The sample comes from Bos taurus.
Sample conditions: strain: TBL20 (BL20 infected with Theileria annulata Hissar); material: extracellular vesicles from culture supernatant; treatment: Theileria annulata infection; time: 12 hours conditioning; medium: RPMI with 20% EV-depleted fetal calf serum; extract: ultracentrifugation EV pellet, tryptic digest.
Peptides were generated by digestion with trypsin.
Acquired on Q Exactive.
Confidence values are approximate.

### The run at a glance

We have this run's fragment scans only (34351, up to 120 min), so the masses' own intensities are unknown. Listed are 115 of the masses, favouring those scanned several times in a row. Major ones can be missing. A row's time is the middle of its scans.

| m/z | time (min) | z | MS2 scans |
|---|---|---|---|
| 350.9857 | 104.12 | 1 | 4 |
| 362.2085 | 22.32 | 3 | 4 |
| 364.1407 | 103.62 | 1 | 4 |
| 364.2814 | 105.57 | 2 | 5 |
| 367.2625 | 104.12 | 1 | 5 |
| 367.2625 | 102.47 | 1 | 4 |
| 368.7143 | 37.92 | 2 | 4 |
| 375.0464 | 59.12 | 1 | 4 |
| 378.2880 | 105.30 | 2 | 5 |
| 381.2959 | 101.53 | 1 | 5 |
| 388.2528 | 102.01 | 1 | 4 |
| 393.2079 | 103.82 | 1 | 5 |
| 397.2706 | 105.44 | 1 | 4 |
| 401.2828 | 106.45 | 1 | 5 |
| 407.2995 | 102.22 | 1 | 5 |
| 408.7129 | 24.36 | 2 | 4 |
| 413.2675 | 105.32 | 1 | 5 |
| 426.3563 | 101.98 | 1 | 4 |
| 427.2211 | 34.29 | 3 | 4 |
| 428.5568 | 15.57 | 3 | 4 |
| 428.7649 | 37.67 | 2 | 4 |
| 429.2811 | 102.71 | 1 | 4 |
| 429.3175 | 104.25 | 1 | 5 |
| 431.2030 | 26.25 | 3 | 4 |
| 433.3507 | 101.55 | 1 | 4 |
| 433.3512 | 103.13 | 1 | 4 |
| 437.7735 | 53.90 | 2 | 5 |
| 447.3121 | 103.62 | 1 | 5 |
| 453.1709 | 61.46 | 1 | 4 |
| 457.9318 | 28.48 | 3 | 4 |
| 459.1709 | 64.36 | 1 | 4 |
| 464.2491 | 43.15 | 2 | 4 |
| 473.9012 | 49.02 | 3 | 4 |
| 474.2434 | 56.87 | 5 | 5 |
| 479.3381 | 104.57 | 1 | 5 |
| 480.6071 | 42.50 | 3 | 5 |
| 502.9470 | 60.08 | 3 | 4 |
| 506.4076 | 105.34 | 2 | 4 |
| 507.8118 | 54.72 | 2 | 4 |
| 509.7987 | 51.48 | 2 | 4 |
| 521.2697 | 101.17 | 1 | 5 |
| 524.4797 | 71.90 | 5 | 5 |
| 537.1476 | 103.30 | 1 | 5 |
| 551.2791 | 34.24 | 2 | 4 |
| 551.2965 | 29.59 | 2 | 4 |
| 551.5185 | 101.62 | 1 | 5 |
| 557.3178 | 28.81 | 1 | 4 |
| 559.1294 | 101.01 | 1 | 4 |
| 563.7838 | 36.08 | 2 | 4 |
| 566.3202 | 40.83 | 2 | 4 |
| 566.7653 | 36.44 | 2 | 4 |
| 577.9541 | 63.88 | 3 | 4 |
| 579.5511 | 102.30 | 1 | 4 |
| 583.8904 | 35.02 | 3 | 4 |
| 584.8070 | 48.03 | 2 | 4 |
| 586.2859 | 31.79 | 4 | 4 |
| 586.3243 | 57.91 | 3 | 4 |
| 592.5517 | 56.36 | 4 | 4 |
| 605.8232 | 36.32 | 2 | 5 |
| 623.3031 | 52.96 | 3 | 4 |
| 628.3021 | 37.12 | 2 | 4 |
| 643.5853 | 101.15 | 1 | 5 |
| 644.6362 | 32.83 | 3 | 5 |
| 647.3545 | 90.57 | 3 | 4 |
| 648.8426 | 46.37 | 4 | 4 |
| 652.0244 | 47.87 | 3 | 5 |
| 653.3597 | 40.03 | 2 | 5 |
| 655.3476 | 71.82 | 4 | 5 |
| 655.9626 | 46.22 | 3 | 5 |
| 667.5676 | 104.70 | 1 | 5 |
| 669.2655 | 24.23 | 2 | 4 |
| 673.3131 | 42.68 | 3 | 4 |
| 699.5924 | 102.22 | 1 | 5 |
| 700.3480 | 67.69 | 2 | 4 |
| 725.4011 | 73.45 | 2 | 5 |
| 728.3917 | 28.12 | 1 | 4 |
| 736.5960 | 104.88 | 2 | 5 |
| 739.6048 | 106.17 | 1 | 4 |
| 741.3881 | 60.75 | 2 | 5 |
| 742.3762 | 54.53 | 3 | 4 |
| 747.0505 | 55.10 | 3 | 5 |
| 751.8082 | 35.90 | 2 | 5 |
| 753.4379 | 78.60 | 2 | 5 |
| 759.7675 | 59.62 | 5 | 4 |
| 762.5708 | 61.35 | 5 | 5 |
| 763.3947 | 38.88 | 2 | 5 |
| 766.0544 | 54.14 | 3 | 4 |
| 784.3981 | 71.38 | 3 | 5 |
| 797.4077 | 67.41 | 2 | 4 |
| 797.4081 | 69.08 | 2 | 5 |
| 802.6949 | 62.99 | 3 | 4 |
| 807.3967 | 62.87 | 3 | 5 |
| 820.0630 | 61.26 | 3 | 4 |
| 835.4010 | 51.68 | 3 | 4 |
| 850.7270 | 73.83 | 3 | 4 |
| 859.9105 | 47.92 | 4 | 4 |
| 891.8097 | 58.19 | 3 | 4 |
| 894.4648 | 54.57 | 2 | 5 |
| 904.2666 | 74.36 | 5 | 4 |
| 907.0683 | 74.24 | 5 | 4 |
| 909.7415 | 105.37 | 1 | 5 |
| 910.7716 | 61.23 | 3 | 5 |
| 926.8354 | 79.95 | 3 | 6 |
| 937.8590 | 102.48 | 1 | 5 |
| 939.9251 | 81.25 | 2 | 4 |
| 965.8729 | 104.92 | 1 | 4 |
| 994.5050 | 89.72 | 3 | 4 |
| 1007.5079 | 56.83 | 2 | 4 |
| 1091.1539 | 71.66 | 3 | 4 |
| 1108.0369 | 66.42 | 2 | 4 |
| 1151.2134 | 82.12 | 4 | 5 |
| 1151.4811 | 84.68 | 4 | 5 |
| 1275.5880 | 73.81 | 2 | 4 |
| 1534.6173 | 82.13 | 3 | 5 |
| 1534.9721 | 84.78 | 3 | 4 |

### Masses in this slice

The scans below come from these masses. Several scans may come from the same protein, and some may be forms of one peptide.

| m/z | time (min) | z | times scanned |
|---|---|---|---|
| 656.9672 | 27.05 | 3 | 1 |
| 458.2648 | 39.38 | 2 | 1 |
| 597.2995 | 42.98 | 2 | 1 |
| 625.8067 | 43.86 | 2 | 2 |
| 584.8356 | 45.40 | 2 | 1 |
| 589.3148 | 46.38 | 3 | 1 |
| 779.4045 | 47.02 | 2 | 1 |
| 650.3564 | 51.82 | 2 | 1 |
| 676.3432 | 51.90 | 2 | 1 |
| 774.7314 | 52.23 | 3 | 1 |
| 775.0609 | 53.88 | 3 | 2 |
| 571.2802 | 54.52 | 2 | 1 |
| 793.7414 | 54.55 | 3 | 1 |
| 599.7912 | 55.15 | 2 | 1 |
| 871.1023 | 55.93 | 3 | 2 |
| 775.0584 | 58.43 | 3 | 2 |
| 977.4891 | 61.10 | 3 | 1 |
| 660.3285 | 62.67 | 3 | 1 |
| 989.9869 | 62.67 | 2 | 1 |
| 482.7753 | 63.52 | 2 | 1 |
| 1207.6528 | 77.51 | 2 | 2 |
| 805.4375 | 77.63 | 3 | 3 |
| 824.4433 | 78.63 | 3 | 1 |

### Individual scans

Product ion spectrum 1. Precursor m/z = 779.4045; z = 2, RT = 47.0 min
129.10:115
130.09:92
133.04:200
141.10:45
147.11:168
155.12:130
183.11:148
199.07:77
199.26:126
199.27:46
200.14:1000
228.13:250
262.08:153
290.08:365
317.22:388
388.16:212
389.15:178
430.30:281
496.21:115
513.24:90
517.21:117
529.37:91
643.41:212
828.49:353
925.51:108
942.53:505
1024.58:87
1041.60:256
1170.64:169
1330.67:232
Identified fragments:
147.11	y1+
317.22	y3+
430.30	y4+
529.37	y5+
643.41	y6+
828.49	y8+
942.53	y9+
1041.60	y10+
1170.64	y11+
1330.67	y12+
228.13	b2+
388.16	b3+
517.21	b4+
129.10	y1-H2O+
130.09	y1-NH3+
925.51	y9-NH3+
1024.58	y10-NH3+
200.14	a2+
262.08	internal C[+57.0215]E-CO
290.08	internal C[+57.0215]E
389.15	internal C[+57.0215]EV
133.04	imm(C(cam))
Candidate sequences:
#1 NIC[+57.0215]EVNGQNVIGLK 0.99

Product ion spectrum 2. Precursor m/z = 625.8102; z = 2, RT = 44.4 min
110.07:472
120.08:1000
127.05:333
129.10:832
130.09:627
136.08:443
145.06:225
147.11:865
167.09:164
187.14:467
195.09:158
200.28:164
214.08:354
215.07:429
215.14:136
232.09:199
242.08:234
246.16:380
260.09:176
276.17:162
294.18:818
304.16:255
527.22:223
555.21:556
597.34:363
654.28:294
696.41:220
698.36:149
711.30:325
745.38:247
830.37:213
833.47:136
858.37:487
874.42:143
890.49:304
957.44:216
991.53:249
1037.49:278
Identified fragments:
147.11	y1+
294.18	y2+
597.34	y5+
696.41	y6+
833.47	y7+
890.49	y8+
991.53	y9+
260.09	b2+
555.21	b5+
654.28	b6+
711.30	b7+
858.37	b8+
957.44	b9+
129.10	y1-H2O+
130.09	y1-NH3+
276.17	y2-H2O+
242.08	b2-H2O+
145.06	a1+
232.09	a2+
527.22	a5+
830.37	a8+
167.09	internal GH-CO
195.09	internal GH
304.16	internal VGF
110.07	imm(H)
120.08	imm(F)
Candidate sequences:
#1 [+57.0215]-DSTGHVGFVFK 0.70

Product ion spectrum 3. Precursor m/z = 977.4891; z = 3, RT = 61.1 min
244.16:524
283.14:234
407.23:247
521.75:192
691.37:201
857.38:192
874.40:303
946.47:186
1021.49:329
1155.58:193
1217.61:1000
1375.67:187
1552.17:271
Identified fragments:
244.16	y2+
407.23	y3+
691.37	y6+
1021.49	y9+
1217.61	y11+
1375.67	y13+
874.40	b9+
1155.58	b12+
857.38	b9-NH3+
283.14	internal ANP
Candidate sequences:
#1 TAFSANPANPAILSEASAPVSQDGNLYPK 0.90

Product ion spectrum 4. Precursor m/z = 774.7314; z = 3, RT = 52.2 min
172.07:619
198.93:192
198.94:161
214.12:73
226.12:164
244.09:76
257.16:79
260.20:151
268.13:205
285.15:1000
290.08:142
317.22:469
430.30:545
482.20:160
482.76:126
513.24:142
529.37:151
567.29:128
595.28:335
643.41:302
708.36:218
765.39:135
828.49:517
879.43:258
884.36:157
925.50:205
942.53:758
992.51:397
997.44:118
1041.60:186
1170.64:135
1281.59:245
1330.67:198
Against scan 1, the neutral mass is about 764.38 Da heavier. Shared peaks include scan 1's y4+, y5+, y6+, y8+, y9+, y10+, y11+ and y12+. Moved by the same mass: that scan's b2+ to 992.51 (b9+ here), b4+ to 1281.59 (b11+ here).
Identified fragments:
260.20	y2+
317.22	y3+
430.30	y4+
529.37	y5+
643.41	y6+
828.49	y8+
942.53	y9+
1041.60	y10+
1170.64	y11+
1330.67	y12+
172.07	b2+
285.15	b3+
765.39	b7+
879.43	b8+
992.51	b9+
1281.59	b11+
925.50	y9-NH3+
268.13	b3-NH3+
257.16	a3+
214.12	internal VN
290.08	internal C[+57.0215]E
482.20	internal TEHN
Candidate sequences:
#1 NGLLTEHNIC[+57.0215]EVNGQNVIGLK 0.99

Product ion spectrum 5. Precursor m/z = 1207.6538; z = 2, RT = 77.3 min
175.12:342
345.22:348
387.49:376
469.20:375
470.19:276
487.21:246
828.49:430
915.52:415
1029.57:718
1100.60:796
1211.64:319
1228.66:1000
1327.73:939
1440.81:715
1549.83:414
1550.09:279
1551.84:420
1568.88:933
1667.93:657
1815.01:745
Identified fragments:
175.12	y1+
345.22	y3+
828.49	y8+
915.52	y9+
1029.57	y10+
1100.60	y11+
1228.66	y12+
1327.73	y13+
1440.81	y14+
1568.88	y15+
1667.93	y16+
1815.01	y17+
487.21	b5+
1211.64	y12-NH3+
1551.84	y15-NH3+
469.20	b5-H2O+
470.19	b5-NH3+
Candidate sequences:
#1 SIDNGIFVQLVQANSPSSLVGLR 0.99

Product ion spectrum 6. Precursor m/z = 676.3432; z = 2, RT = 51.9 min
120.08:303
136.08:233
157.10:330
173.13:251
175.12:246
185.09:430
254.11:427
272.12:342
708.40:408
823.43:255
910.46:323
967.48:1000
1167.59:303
Identified fragments:
175.12	y1+
708.40	y6+
823.43	y7+
910.46	y8+
967.48	y9+
1167.59	y11+
185.09	b2+
272.12	b3+
254.11	b3-H2O+
157.10	a2+
120.08	imm(F)
Candidate sequences:
#1 SPSLGSDLTFATR 0.99

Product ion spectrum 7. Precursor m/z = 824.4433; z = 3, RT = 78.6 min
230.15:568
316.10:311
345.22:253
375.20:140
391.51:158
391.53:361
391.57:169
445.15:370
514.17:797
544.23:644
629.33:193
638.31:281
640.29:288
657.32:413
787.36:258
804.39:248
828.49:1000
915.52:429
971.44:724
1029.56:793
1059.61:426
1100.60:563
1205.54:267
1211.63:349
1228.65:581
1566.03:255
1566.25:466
Identified fragments:
345.22	y3+
828.49	y8+
915.52	y9+
1029.56	y10+
1100.60	y11+
1228.65	y12+
544.23	b5+
657.32	b6+
804.39	b7+
1211.63	y12-NH3+
640.29	b6-NH3+
787.36	b7-NH3+
230.15	a2+
629.33	a6+
375.20	internal FVQ
Candidate sequences:
#1 [+57.0215]-SIDNGIFVQLVQANSPSSLVGLR 0.25

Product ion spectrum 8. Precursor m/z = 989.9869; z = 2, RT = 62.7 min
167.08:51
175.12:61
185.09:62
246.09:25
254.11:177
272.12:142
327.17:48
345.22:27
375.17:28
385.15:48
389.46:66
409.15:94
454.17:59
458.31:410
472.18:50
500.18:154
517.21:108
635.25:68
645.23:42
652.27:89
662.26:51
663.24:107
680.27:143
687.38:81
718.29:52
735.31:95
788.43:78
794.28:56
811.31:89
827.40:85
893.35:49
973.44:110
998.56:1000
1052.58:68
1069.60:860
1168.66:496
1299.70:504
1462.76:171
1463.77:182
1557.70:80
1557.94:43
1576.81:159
Identified fragments:
175.12	y1+
345.22	y3+
458.31	y4+
687.38	y7+
788.43	y8+
998.56	y10+
1069.60	y11+
1168.66	y12+
1299.70	y13+
1462.76	y14+
1576.81	y15+
185.09	b2+
272.12	b3+
517.21	b5+
680.27	b6+
811.31	b7+
1052.58	y11-NH3+
167.08	b2-H2O+
254.11	b3-H2O+
385.15	b4-H2O+
500.18	b5-NH3+
662.26	b6-H2O+
663.24	b6-NH3+
794.28	b7-NH3+
893.35	b8-NH3+
652.27	a6+
246.09	internal MN
409.15	internal MNY
1463.77	y14+ isotope
Candidate sequences:
#1 PSSMNYMVAPITGGDIGIR 0.99

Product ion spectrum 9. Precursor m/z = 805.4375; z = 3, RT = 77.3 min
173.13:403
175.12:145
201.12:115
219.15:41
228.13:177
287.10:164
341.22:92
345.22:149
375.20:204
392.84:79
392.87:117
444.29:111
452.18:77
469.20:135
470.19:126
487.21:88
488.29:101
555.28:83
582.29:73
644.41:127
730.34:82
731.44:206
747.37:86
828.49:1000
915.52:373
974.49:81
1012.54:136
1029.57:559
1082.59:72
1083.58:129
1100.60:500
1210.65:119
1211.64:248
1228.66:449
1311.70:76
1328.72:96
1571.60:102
Same neutral mass as scan 5, in a different charge state and at about the same time. Recurring here: that scan's b5+, y1+, y3+, y8+, y9+, y10+, y11+ and y12+.
Identified fragments:
175.12	y1+
345.22	y3+
444.29	y4+
644.41	y6+
731.44	y7+
828.49	y8+
915.52	y9+
1029.57	y10+
1100.60	y11+
1228.66	y12+
201.12	b2+
487.21	b5+
747.37	b7+
974.49	b9+
1012.54	y10-NH3+
1082.59	y11-H2O+
1083.58	y11-NH3+
1210.65	y12-H2O+
1211.64	y12-NH3+
469.20	b5-H2O+
470.19	b5-NH3+
582.29	b6-H2O+
730.34	b7-NH3+
173.13	a2+
228.13	internal VQ
287.10	internal DNG
341.22	internal VQL
375.20	internal FVQ
488.29	internal IFVQ
Candidate sequences:
#1 SIDNGIFVQLVQANSPSSLVGLR 0.99

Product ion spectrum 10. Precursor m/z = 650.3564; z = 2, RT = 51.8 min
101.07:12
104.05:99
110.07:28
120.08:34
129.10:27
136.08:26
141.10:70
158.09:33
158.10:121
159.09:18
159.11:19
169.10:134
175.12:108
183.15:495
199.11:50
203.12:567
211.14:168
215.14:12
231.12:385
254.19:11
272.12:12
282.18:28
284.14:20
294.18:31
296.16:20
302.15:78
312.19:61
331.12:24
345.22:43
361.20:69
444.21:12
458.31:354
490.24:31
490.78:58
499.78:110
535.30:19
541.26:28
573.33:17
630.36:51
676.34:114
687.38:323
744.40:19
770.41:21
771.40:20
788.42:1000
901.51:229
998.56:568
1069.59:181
Relative to scan 8, this peptide measures about 679.26 Da lighter. The peaks in common include that scan's y1+, y3+, y4+, y7+, y8+, y10+ and y11+.
Identified fragments:
175.12	y1+
345.22	y3+
458.31	y4+
573.33	y5+
630.36	y6+
687.38	y7+
788.42	y8+
901.51	y9+
998.56	y10+
499.78	y10++
1069.59	y11+
535.30	y11++
231.12	b2+
302.15	b3+
158.09	y1-NH3+
770.41	y8-H2O+
771.40	y8-NH3+
490.78	y10-H2O++
284.14	b3-H2O+
203.12	a2+
141.10	internal AP-CO
169.10	internal AP
183.15	internal PI-CO
211.14	internal PI
215.14	internal IT
282.18	internal API
294.18	internal PIT-H2O
312.19	internal PIT
331.12	internal TGGD
541.26	internal PITGGD
104.05	imm(M)
Candidate sequences:
#1 MVAPITGGDIGIR 0.99

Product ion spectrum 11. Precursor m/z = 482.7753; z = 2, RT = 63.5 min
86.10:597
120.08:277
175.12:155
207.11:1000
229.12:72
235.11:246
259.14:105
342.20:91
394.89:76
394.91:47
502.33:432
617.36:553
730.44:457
Identified fragments:
175.12	y1+
502.33	y4+
617.36	y5+
730.44	y6+
235.11	b2+
259.14	y2-NH3+
207.11	a2+
229.12	internal ID
342.20	internal IDL
86.10	imm(L/I)
120.08	imm(F)
Candidate sequences:
#1 SFIDLITR 0.99

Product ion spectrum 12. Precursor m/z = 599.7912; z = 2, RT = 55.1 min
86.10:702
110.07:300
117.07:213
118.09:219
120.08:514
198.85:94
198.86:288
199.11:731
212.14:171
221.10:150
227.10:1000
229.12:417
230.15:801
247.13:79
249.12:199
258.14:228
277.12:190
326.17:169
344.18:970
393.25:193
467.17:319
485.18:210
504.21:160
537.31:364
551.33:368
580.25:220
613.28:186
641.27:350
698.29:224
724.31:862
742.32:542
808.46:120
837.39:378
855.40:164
Identified fragments:
118.09	y1+
247.13	y2+
344.18	y3+
258.14	b2+
504.21	b4+
641.27	b5+
742.32	b6+
855.40	b7+
229.12	y2-H2O+
326.17	y3-H2O+
724.31	b6-H2O+
837.39	b7-H2O+
117.07	a1+
230.15	a2+
613.28	a5+
199.11	internal PE-CO
227.10	internal PE
485.18	internal MDHT
86.10	imm(L/I)
110.07	imm(H)
Candidate sequences:
#1 [+57.0215]-SLMDHTIPEV 0.75

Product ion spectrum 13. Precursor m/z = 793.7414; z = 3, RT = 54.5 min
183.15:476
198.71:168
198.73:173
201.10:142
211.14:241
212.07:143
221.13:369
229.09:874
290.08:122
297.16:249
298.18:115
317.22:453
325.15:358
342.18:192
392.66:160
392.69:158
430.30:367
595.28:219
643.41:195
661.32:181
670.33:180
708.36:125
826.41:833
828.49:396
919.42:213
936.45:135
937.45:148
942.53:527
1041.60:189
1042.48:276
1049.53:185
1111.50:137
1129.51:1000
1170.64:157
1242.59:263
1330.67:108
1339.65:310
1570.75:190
Compared with scan 4, this peptide measures about 57.03 Da heavier. Shared peaks include that scan's y3+, y4+, y6+, y8+, y9+, y10+, y11+ and y12+. Moved by the same mass: scan 4's b3+ to 342.18, b8+ to 936.45, b9+ to 1049.53.
Identified fragments:
317.22	y3+
430.30	y4+
643.41	y6+
828.49	y8+
942.53	y9+
1041.60	y10+
1170.64	y11+
1330.67	y12+
229.09	b2+
342.18	b3+
936.45	b8+
1049.53	b9+
212.07	b2-NH3+
325.15	b3-NH3+
919.42	b8-NH3+
201.10	a2+
290.08	internal C[+57.0215]E
937.45	b8+ isotope
Candidate sequences:
#1 [+57.0215]-NGLLTEHNIC[+57.0215]EVNGQNVIGLK 0.55

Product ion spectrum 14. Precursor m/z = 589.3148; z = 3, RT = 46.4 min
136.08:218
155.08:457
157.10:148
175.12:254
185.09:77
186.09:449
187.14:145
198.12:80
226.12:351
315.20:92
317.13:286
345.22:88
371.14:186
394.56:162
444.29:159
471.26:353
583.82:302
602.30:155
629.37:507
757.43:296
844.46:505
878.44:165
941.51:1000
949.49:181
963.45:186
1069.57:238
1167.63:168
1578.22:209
Identified fragments:
175.12	y1+
345.22	y3+
444.29	y4+
629.37	y6+
757.43	y7+
844.46	y8+
941.51	y9+
471.26	y9++
1069.57	y11+
583.82	y12++
186.09	b2+
317.13	b3+
371.14	b4-NH3+
155.08	internal PG
157.10	internal PS-CO
185.09	internal PS
226.12	internal PGA
Candidate sequences:
#1 ANMALVPGAPSQGQVVAR 0.99

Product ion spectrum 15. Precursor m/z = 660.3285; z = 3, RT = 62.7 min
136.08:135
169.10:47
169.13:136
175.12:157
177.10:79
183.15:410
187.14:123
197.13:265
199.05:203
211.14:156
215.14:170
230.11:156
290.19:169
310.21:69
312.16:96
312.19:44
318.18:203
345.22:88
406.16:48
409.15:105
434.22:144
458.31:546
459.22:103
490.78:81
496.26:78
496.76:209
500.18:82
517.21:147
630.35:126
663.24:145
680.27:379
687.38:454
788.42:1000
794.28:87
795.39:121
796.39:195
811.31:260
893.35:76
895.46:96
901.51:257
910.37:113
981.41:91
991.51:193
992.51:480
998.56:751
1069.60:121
Same neutral mass as scan 8, at another charge and at about the same time. Shared peaks include that scan's b7+, y1+, y3+, y4+, y7+, y8+, y10+ and y11+.
Identified fragments:
175.12	y1+
345.22	y3+
458.31	y4+
630.35	y6+
687.38	y7+
788.42	y8+
901.51	y9+
998.56	y10+
1069.60	y11+
517.21	b5+
680.27	b6+
811.31	b7+
910.37	b8+
981.41	b9+
490.78	y10-H2O++
500.18	b5-NH3+
663.24	b6-NH3+
794.28	b7-NH3+
893.35	b8-NH3+
169.10	internal AP
183.15	internal PI-CO
187.14	internal IT-CO
197.13	internal IT-H2O
211.14	internal PI
215.14	internal IT
312.19	internal PIT
409.15	internal MNY
136.08	imm(Y)
Candidate sequences:
#1 PSSMNYMVAPITGGDIGIR 0.99

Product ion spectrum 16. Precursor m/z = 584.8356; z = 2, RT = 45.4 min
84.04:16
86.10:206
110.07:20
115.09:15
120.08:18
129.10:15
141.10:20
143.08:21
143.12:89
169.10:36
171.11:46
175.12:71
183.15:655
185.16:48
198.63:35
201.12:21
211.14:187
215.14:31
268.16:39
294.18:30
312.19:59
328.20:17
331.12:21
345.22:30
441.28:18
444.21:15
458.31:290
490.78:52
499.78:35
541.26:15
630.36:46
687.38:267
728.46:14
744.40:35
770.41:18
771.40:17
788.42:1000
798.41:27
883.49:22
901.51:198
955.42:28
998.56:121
Relative to scan 10, the neutral mass is about 131.04 Da lighter. Recurring here: scan 10's y3+, y4+, y6+, y7+, y8+, y9+, y10+ and y10++. Moved by the same mass: that scan's b3+ to 171.11 (b2+ here).
Identified fragments:
175.12	y1+
345.22	y3+
458.31	y4+
630.36	y6+
687.38	y7+
788.42	y8+
901.51	y9+
998.56	y10+
499.78	y10++
171.11	b2+
268.16	b3+
328.20	y3-NH3+
441.28	y4-NH3+
770.41	y8-H2O+
883.49	y9-H2O+
490.78	y10-H2O++
143.12	a2+
141.10	internal AP-CO
169.10	internal AP
183.15	internal PI-CO
211.14	internal PI
215.14	internal IT
294.18	internal PIT-H2O
312.19	internal PIT
331.12	internal TGGD
541.26	internal PITGGD
86.10	imm(L/I)
Candidate sequences:
#1 VAPITGGDIGIR 0.99

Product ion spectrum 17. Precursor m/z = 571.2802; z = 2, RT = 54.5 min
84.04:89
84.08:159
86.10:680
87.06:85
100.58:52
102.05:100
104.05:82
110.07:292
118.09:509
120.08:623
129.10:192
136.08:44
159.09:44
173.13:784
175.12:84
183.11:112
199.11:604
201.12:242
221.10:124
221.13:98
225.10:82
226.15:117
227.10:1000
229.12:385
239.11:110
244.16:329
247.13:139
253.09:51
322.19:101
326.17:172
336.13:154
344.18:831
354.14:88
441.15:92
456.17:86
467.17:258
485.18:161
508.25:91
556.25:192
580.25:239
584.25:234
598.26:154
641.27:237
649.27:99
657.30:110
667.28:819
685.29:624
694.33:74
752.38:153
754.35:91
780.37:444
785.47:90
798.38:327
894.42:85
Identified fragments:
118.09	y1+
247.13	y2+
344.18	y3+
201.12	b2+
584.25	b5+
685.29	b6+
798.38	b7+
229.12	y2-H2O+
326.17	y3-H2O+
183.11	b2-H2O+
667.28	b6-H2O+
780.37	b7-H2O+
173.13	a2+
556.25	a5+
657.30	a6+
199.11	internal PE-CO
221.10	internal HT-H2O
225.10	internal DH-CO
227.10	internal PE
239.11	internal HT
253.09	internal DH
336.13	internal DHT-H2O
354.14	internal DHT
485.18	internal MDHT
84.04	imm(E-H2O)
86.10	imm(L/I)
102.05	imm(E)
104.05	imm(M)
110.07	imm(H)
Candidate sequences:
#1 SLMDHTIPEV 0.99

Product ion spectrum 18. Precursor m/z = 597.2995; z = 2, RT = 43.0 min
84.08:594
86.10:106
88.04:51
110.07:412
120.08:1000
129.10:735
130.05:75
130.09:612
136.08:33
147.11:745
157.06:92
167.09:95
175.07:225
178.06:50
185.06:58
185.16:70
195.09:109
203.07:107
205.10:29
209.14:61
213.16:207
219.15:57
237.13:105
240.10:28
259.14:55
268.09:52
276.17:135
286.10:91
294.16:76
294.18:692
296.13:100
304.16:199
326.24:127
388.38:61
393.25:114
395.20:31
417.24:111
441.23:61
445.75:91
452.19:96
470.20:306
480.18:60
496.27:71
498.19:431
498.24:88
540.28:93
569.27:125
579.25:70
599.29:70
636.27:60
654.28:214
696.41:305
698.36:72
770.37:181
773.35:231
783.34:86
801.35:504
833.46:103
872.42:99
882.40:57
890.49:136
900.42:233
Identified fragments:
147.11	y1+
294.18	y2+
393.25	y3+
696.41	y6+
833.46	y7+
417.24	y7++
890.49	y8+
445.75	y8++
496.27	y9++
203.07	b2+
498.19	b5+
654.28	b7+
801.35	b8+
900.42	b9+
129.10	y1-H2O+
130.09	y1-NH3+
276.17	y2-H2O+
185.06	b2-H2O+
286.10	b3-H2O+
480.18	b5-H2O+
579.25	b6-H2O+
636.27	b7-H2O+
783.34	b8-H2O+
882.40	b9-H2O+
88.04	a1+
175.07	a2+
470.20	a5+
773.35	a8+
872.42	a9+
167.09	internal GH-CO
195.09	internal GH
205.10	internal GF
209.14	internal HV-CO
237.13	internal HV
294.16	internal GHV
296.13	internal TGH
304.16	internal VGF
395.20	internal TGHV
441.23	internal HVGF
84.08	imm(K-NH3)
110.07	imm(H)
120.08	imm(F)
Candidate sequences:
#1 DSTGHVGFVFK 0.99

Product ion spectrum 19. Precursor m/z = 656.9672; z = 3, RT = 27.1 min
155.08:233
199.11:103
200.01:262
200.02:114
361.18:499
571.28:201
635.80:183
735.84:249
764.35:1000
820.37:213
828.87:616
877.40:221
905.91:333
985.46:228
Identified fragments:
361.18	y3+
985.46	y9+
571.28	y10++
635.80	y11++
735.84	y13++
764.35	y14++
828.87	y15++
877.40	y16++
905.91	y17++
820.37	y15-NH3++
155.08	internal GP
Candidate sequences:
#1 SAGPEGAEERPSPVEDGER 0.99

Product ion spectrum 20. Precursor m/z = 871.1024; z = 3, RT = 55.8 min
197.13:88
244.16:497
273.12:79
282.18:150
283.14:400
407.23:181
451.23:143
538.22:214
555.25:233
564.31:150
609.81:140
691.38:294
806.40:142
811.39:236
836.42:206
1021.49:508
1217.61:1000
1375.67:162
Compared with scan 3, the neutral mass is about 319.16 Da lighter. The peaks in common include scan 3's y2+, y3+, y6+, y9+ and y11+. Moved by the same mass: that scan's b9+ to 555.25 (b6+ here), b12+ to 836.42 (b9+ here).
Identified fragments:
244.16	y2+
407.23	y3+
691.38	y6+
806.40	y7+
1021.49	y9+
1217.61	y11+
273.12	b3+
555.25	b6+
836.42	b9+
538.22	b6-NH3+
197.13	internal PV
282.18	internal PAI
283.14	internal ANP
451.23	internal PANPA
564.31	internal PANPAI
Candidate sequences:
#1 SANPANPAILSEASAPVSQDGNLYPK 0.90

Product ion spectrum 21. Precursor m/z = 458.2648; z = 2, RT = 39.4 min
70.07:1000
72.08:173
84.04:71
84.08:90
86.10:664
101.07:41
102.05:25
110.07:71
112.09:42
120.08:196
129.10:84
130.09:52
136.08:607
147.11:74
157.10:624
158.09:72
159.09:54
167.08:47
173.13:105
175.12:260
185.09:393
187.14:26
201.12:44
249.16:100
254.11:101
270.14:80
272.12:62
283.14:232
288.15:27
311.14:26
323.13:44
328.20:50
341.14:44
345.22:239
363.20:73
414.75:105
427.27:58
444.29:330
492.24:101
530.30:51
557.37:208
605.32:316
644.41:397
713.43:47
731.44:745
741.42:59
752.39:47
Against scan 9, this peptide measures about 1498.78 Da lighter. The peaks in common include scan 9's y1+, y3+, y4+, y6+ and y7+.
Identified fragments:
175.12	y1+
345.22	y3+
444.29	y4+
557.37	y5+
644.41	y6+
731.44	y7+
414.75	y8++
185.09	b2+
272.12	b3+
158.09	y1-NH3+
328.20	y3-NH3+
427.27	y4-NH3+
713.43	y7-H2O+
167.08	b2-H2O+
254.11	b3-H2O+
341.14	b4-H2O+
157.10	a2+
173.13	internal SL-CO
201.12	internal SL
270.14	internal SSL-H2O
288.15	internal SSL
70.07	imm(P)
72.08	imm(V)
86.10	imm(L/I)
112.09	imm(R-NH3)
Candidate sequences:
#1 SPSSLVGLR 0.99

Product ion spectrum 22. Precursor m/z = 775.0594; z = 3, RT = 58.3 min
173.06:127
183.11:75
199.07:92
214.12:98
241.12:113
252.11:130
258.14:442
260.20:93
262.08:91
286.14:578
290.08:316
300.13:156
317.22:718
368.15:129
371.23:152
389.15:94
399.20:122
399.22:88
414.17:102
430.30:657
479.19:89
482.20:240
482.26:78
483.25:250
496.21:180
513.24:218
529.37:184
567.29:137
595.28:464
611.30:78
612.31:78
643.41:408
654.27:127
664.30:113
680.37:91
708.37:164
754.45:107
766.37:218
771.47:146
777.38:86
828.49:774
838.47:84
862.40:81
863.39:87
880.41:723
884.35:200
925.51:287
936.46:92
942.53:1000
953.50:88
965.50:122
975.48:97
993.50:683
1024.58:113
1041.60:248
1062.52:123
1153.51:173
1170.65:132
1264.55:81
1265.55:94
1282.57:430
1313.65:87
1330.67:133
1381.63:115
Against scan 4, the neutral mass is about 0.98 Da heavier. The peaks in common include scan 4's y4+, y5+, y6+, y8+, y9+, y10+, y11+ and y12+. Moved by the same mass: that scan's b2+ to 173.06, b3+ to 286.14, b7+ to 766.37, b8+ to 880.41, b9+ to 993.50.
Identified fragments:
260.20	y2+
317.22	y3+
430.30	y4+
529.37	y5+
643.41	y6+
771.47	y7+
828.49	y8+
942.53	y9+
1041.60	y10+
1170.65	y11+
1330.67	y12+
173.06	b2+
286.14	b3+
399.22	b4+
766.37	b7+
880.41	b8+
993.50	b9+
1282.57	b11+
1381.63	b12+
754.45	y7-NH3+
925.51	y9-NH3+
1024.58	y10-NH3+
1313.65	y12-NH3+
482.26	b5-H2O+
611.30	b6-H2O+
862.40	b8-H2O+
863.39	b8-NH3+
975.48	b9-H2O+
1264.55	b11-H2O+
1265.55	b11-NH3+
258.14	a3+
371.23	a4+
965.50	a9+
214.12	internal VN
252.11	internal HN
262.08	internal C[+57.0215]E-CO
290.08	internal C[+57.0215]E
300.13	internal NGQ
368.15	internal TEH
389.15	internal C[+57.0215]EV
399.20	internal VNGQ
414.17	internal NGQN
482.20	internal TEHN
Candidate sequences:
#1 N[+0.9840]GLLTEHNIC[+57.0215]EVNGQNVIGLK 0.98

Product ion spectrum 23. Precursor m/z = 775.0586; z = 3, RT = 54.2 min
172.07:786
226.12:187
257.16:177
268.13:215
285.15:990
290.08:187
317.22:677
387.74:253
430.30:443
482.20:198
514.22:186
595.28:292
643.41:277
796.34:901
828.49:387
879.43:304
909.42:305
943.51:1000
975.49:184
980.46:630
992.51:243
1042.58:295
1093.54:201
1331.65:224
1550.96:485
The same precursor as scan 22, but 4 min earlier. A modification may sit on another residue here, which would move the fragments between the two sites. Shared peaks include that scan's y3+, y4+, y6+ and y8+.
Identified fragments:
317.22	y3+
430.30	y4+
643.41	y6+
828.49	y8+
943.51	y9+
1042.58	y10+
1331.65	y12+
172.07	b2+
285.15	b3+
879.43	b8+
992.51	b9+
268.13	b3-NH3+
975.49	b9-NH3+
257.16	a3+
290.08	internal C[+57.0215]E
482.20	internal TEHN
Candidate sequences:
#1 NGLLTEHNIC[+57.0215]EVN[+0.9840]GQNVIGLK 0.99

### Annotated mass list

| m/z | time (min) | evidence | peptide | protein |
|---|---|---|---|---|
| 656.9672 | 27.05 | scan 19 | SAGPEGAEERPSPVEDGER | PPP1R18 |
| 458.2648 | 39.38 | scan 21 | SPSSLVGLR | SDCBP |
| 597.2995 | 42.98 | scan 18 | DSTGHVGFVFK | SDCBP |
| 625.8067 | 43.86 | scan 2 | [+57.0215]-DSTGHVGFVFK (uncertain) | SDCBP, if the peptide is right |
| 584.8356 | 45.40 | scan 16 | VAPITGGDIGIR | SDCBP |
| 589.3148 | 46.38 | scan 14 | ANMALVPGAPSQGQVVAR | SDCBP |
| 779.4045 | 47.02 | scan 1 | NIC[+57.0215]EVNGQNVIGLK | SDCBP |
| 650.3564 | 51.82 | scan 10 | MVAPITGGDIGIR | SDCBP |
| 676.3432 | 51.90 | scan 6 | SPSLGSDLTFATR | SNTB2 |
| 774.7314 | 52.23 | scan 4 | NGLLTEHNIC[+57.0215]EVNGQNVIGLK | SDCBP |
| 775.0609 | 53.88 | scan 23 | NGLLTEHNIC[+57.0215]EVN[+0.9840]GQNVIGLK | SDCBP |
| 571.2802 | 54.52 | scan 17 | SLMDHTIPEV | SDCBP |
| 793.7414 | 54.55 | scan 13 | [+57.0215]-NGLLTEHNIC[+57.0215]EVNGQNVIGLK (uncertain) | SDCBP, if the peptide is right |
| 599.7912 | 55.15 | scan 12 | [+57.0215]-SLMDHTIPEV (uncertain) | SDCBP, if the peptide is right |
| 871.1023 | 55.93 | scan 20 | SANPANPAILSEASAPVSQDGNLYPK | SDCBP |
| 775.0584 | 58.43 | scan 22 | N[+0.9840]GLLTEHNIC[+57.0215]EVNGQNVIGLK | SDCBP |
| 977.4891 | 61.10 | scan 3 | TAFSANPANPAILSEASAPVSQDGNLYPK | SDCBP |
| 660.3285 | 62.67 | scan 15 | PSSMNYMVAPITGGDIGIR | a variant or close relative of SDCBP |
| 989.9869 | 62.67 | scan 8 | PSSMNYMVAPITGGDIGIR | a variant or close relative of SDCBP |
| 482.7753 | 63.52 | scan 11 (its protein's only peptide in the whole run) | SFIDLITR | ATP binding cassette subfamily C member 4 (A0AAA9SMB4) (rests on one peptide) |
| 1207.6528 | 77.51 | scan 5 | SIDNGIFVQLVQANSPSSLVGLR | SDCBP |
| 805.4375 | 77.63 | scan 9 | SIDNGIFVQLVQANSPSSLVGLR | SDCBP |
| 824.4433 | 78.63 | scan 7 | [+57.0215]-SIDNGIFVQLVQANSPSSLVGLR (only a guess) | SDCBP, if the peptide is right |

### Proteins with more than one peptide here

- Scans 1, 3, 4, 5, 8, 9, 10, 14, 15, 16, 17, 18, 20, 21, 22 and 23: 12 peptides of Syndecan binding protein (SDCBP, A0AAA9SP21) or of its close relatives. Scans 2, 7, 12 and 13 may belong here too.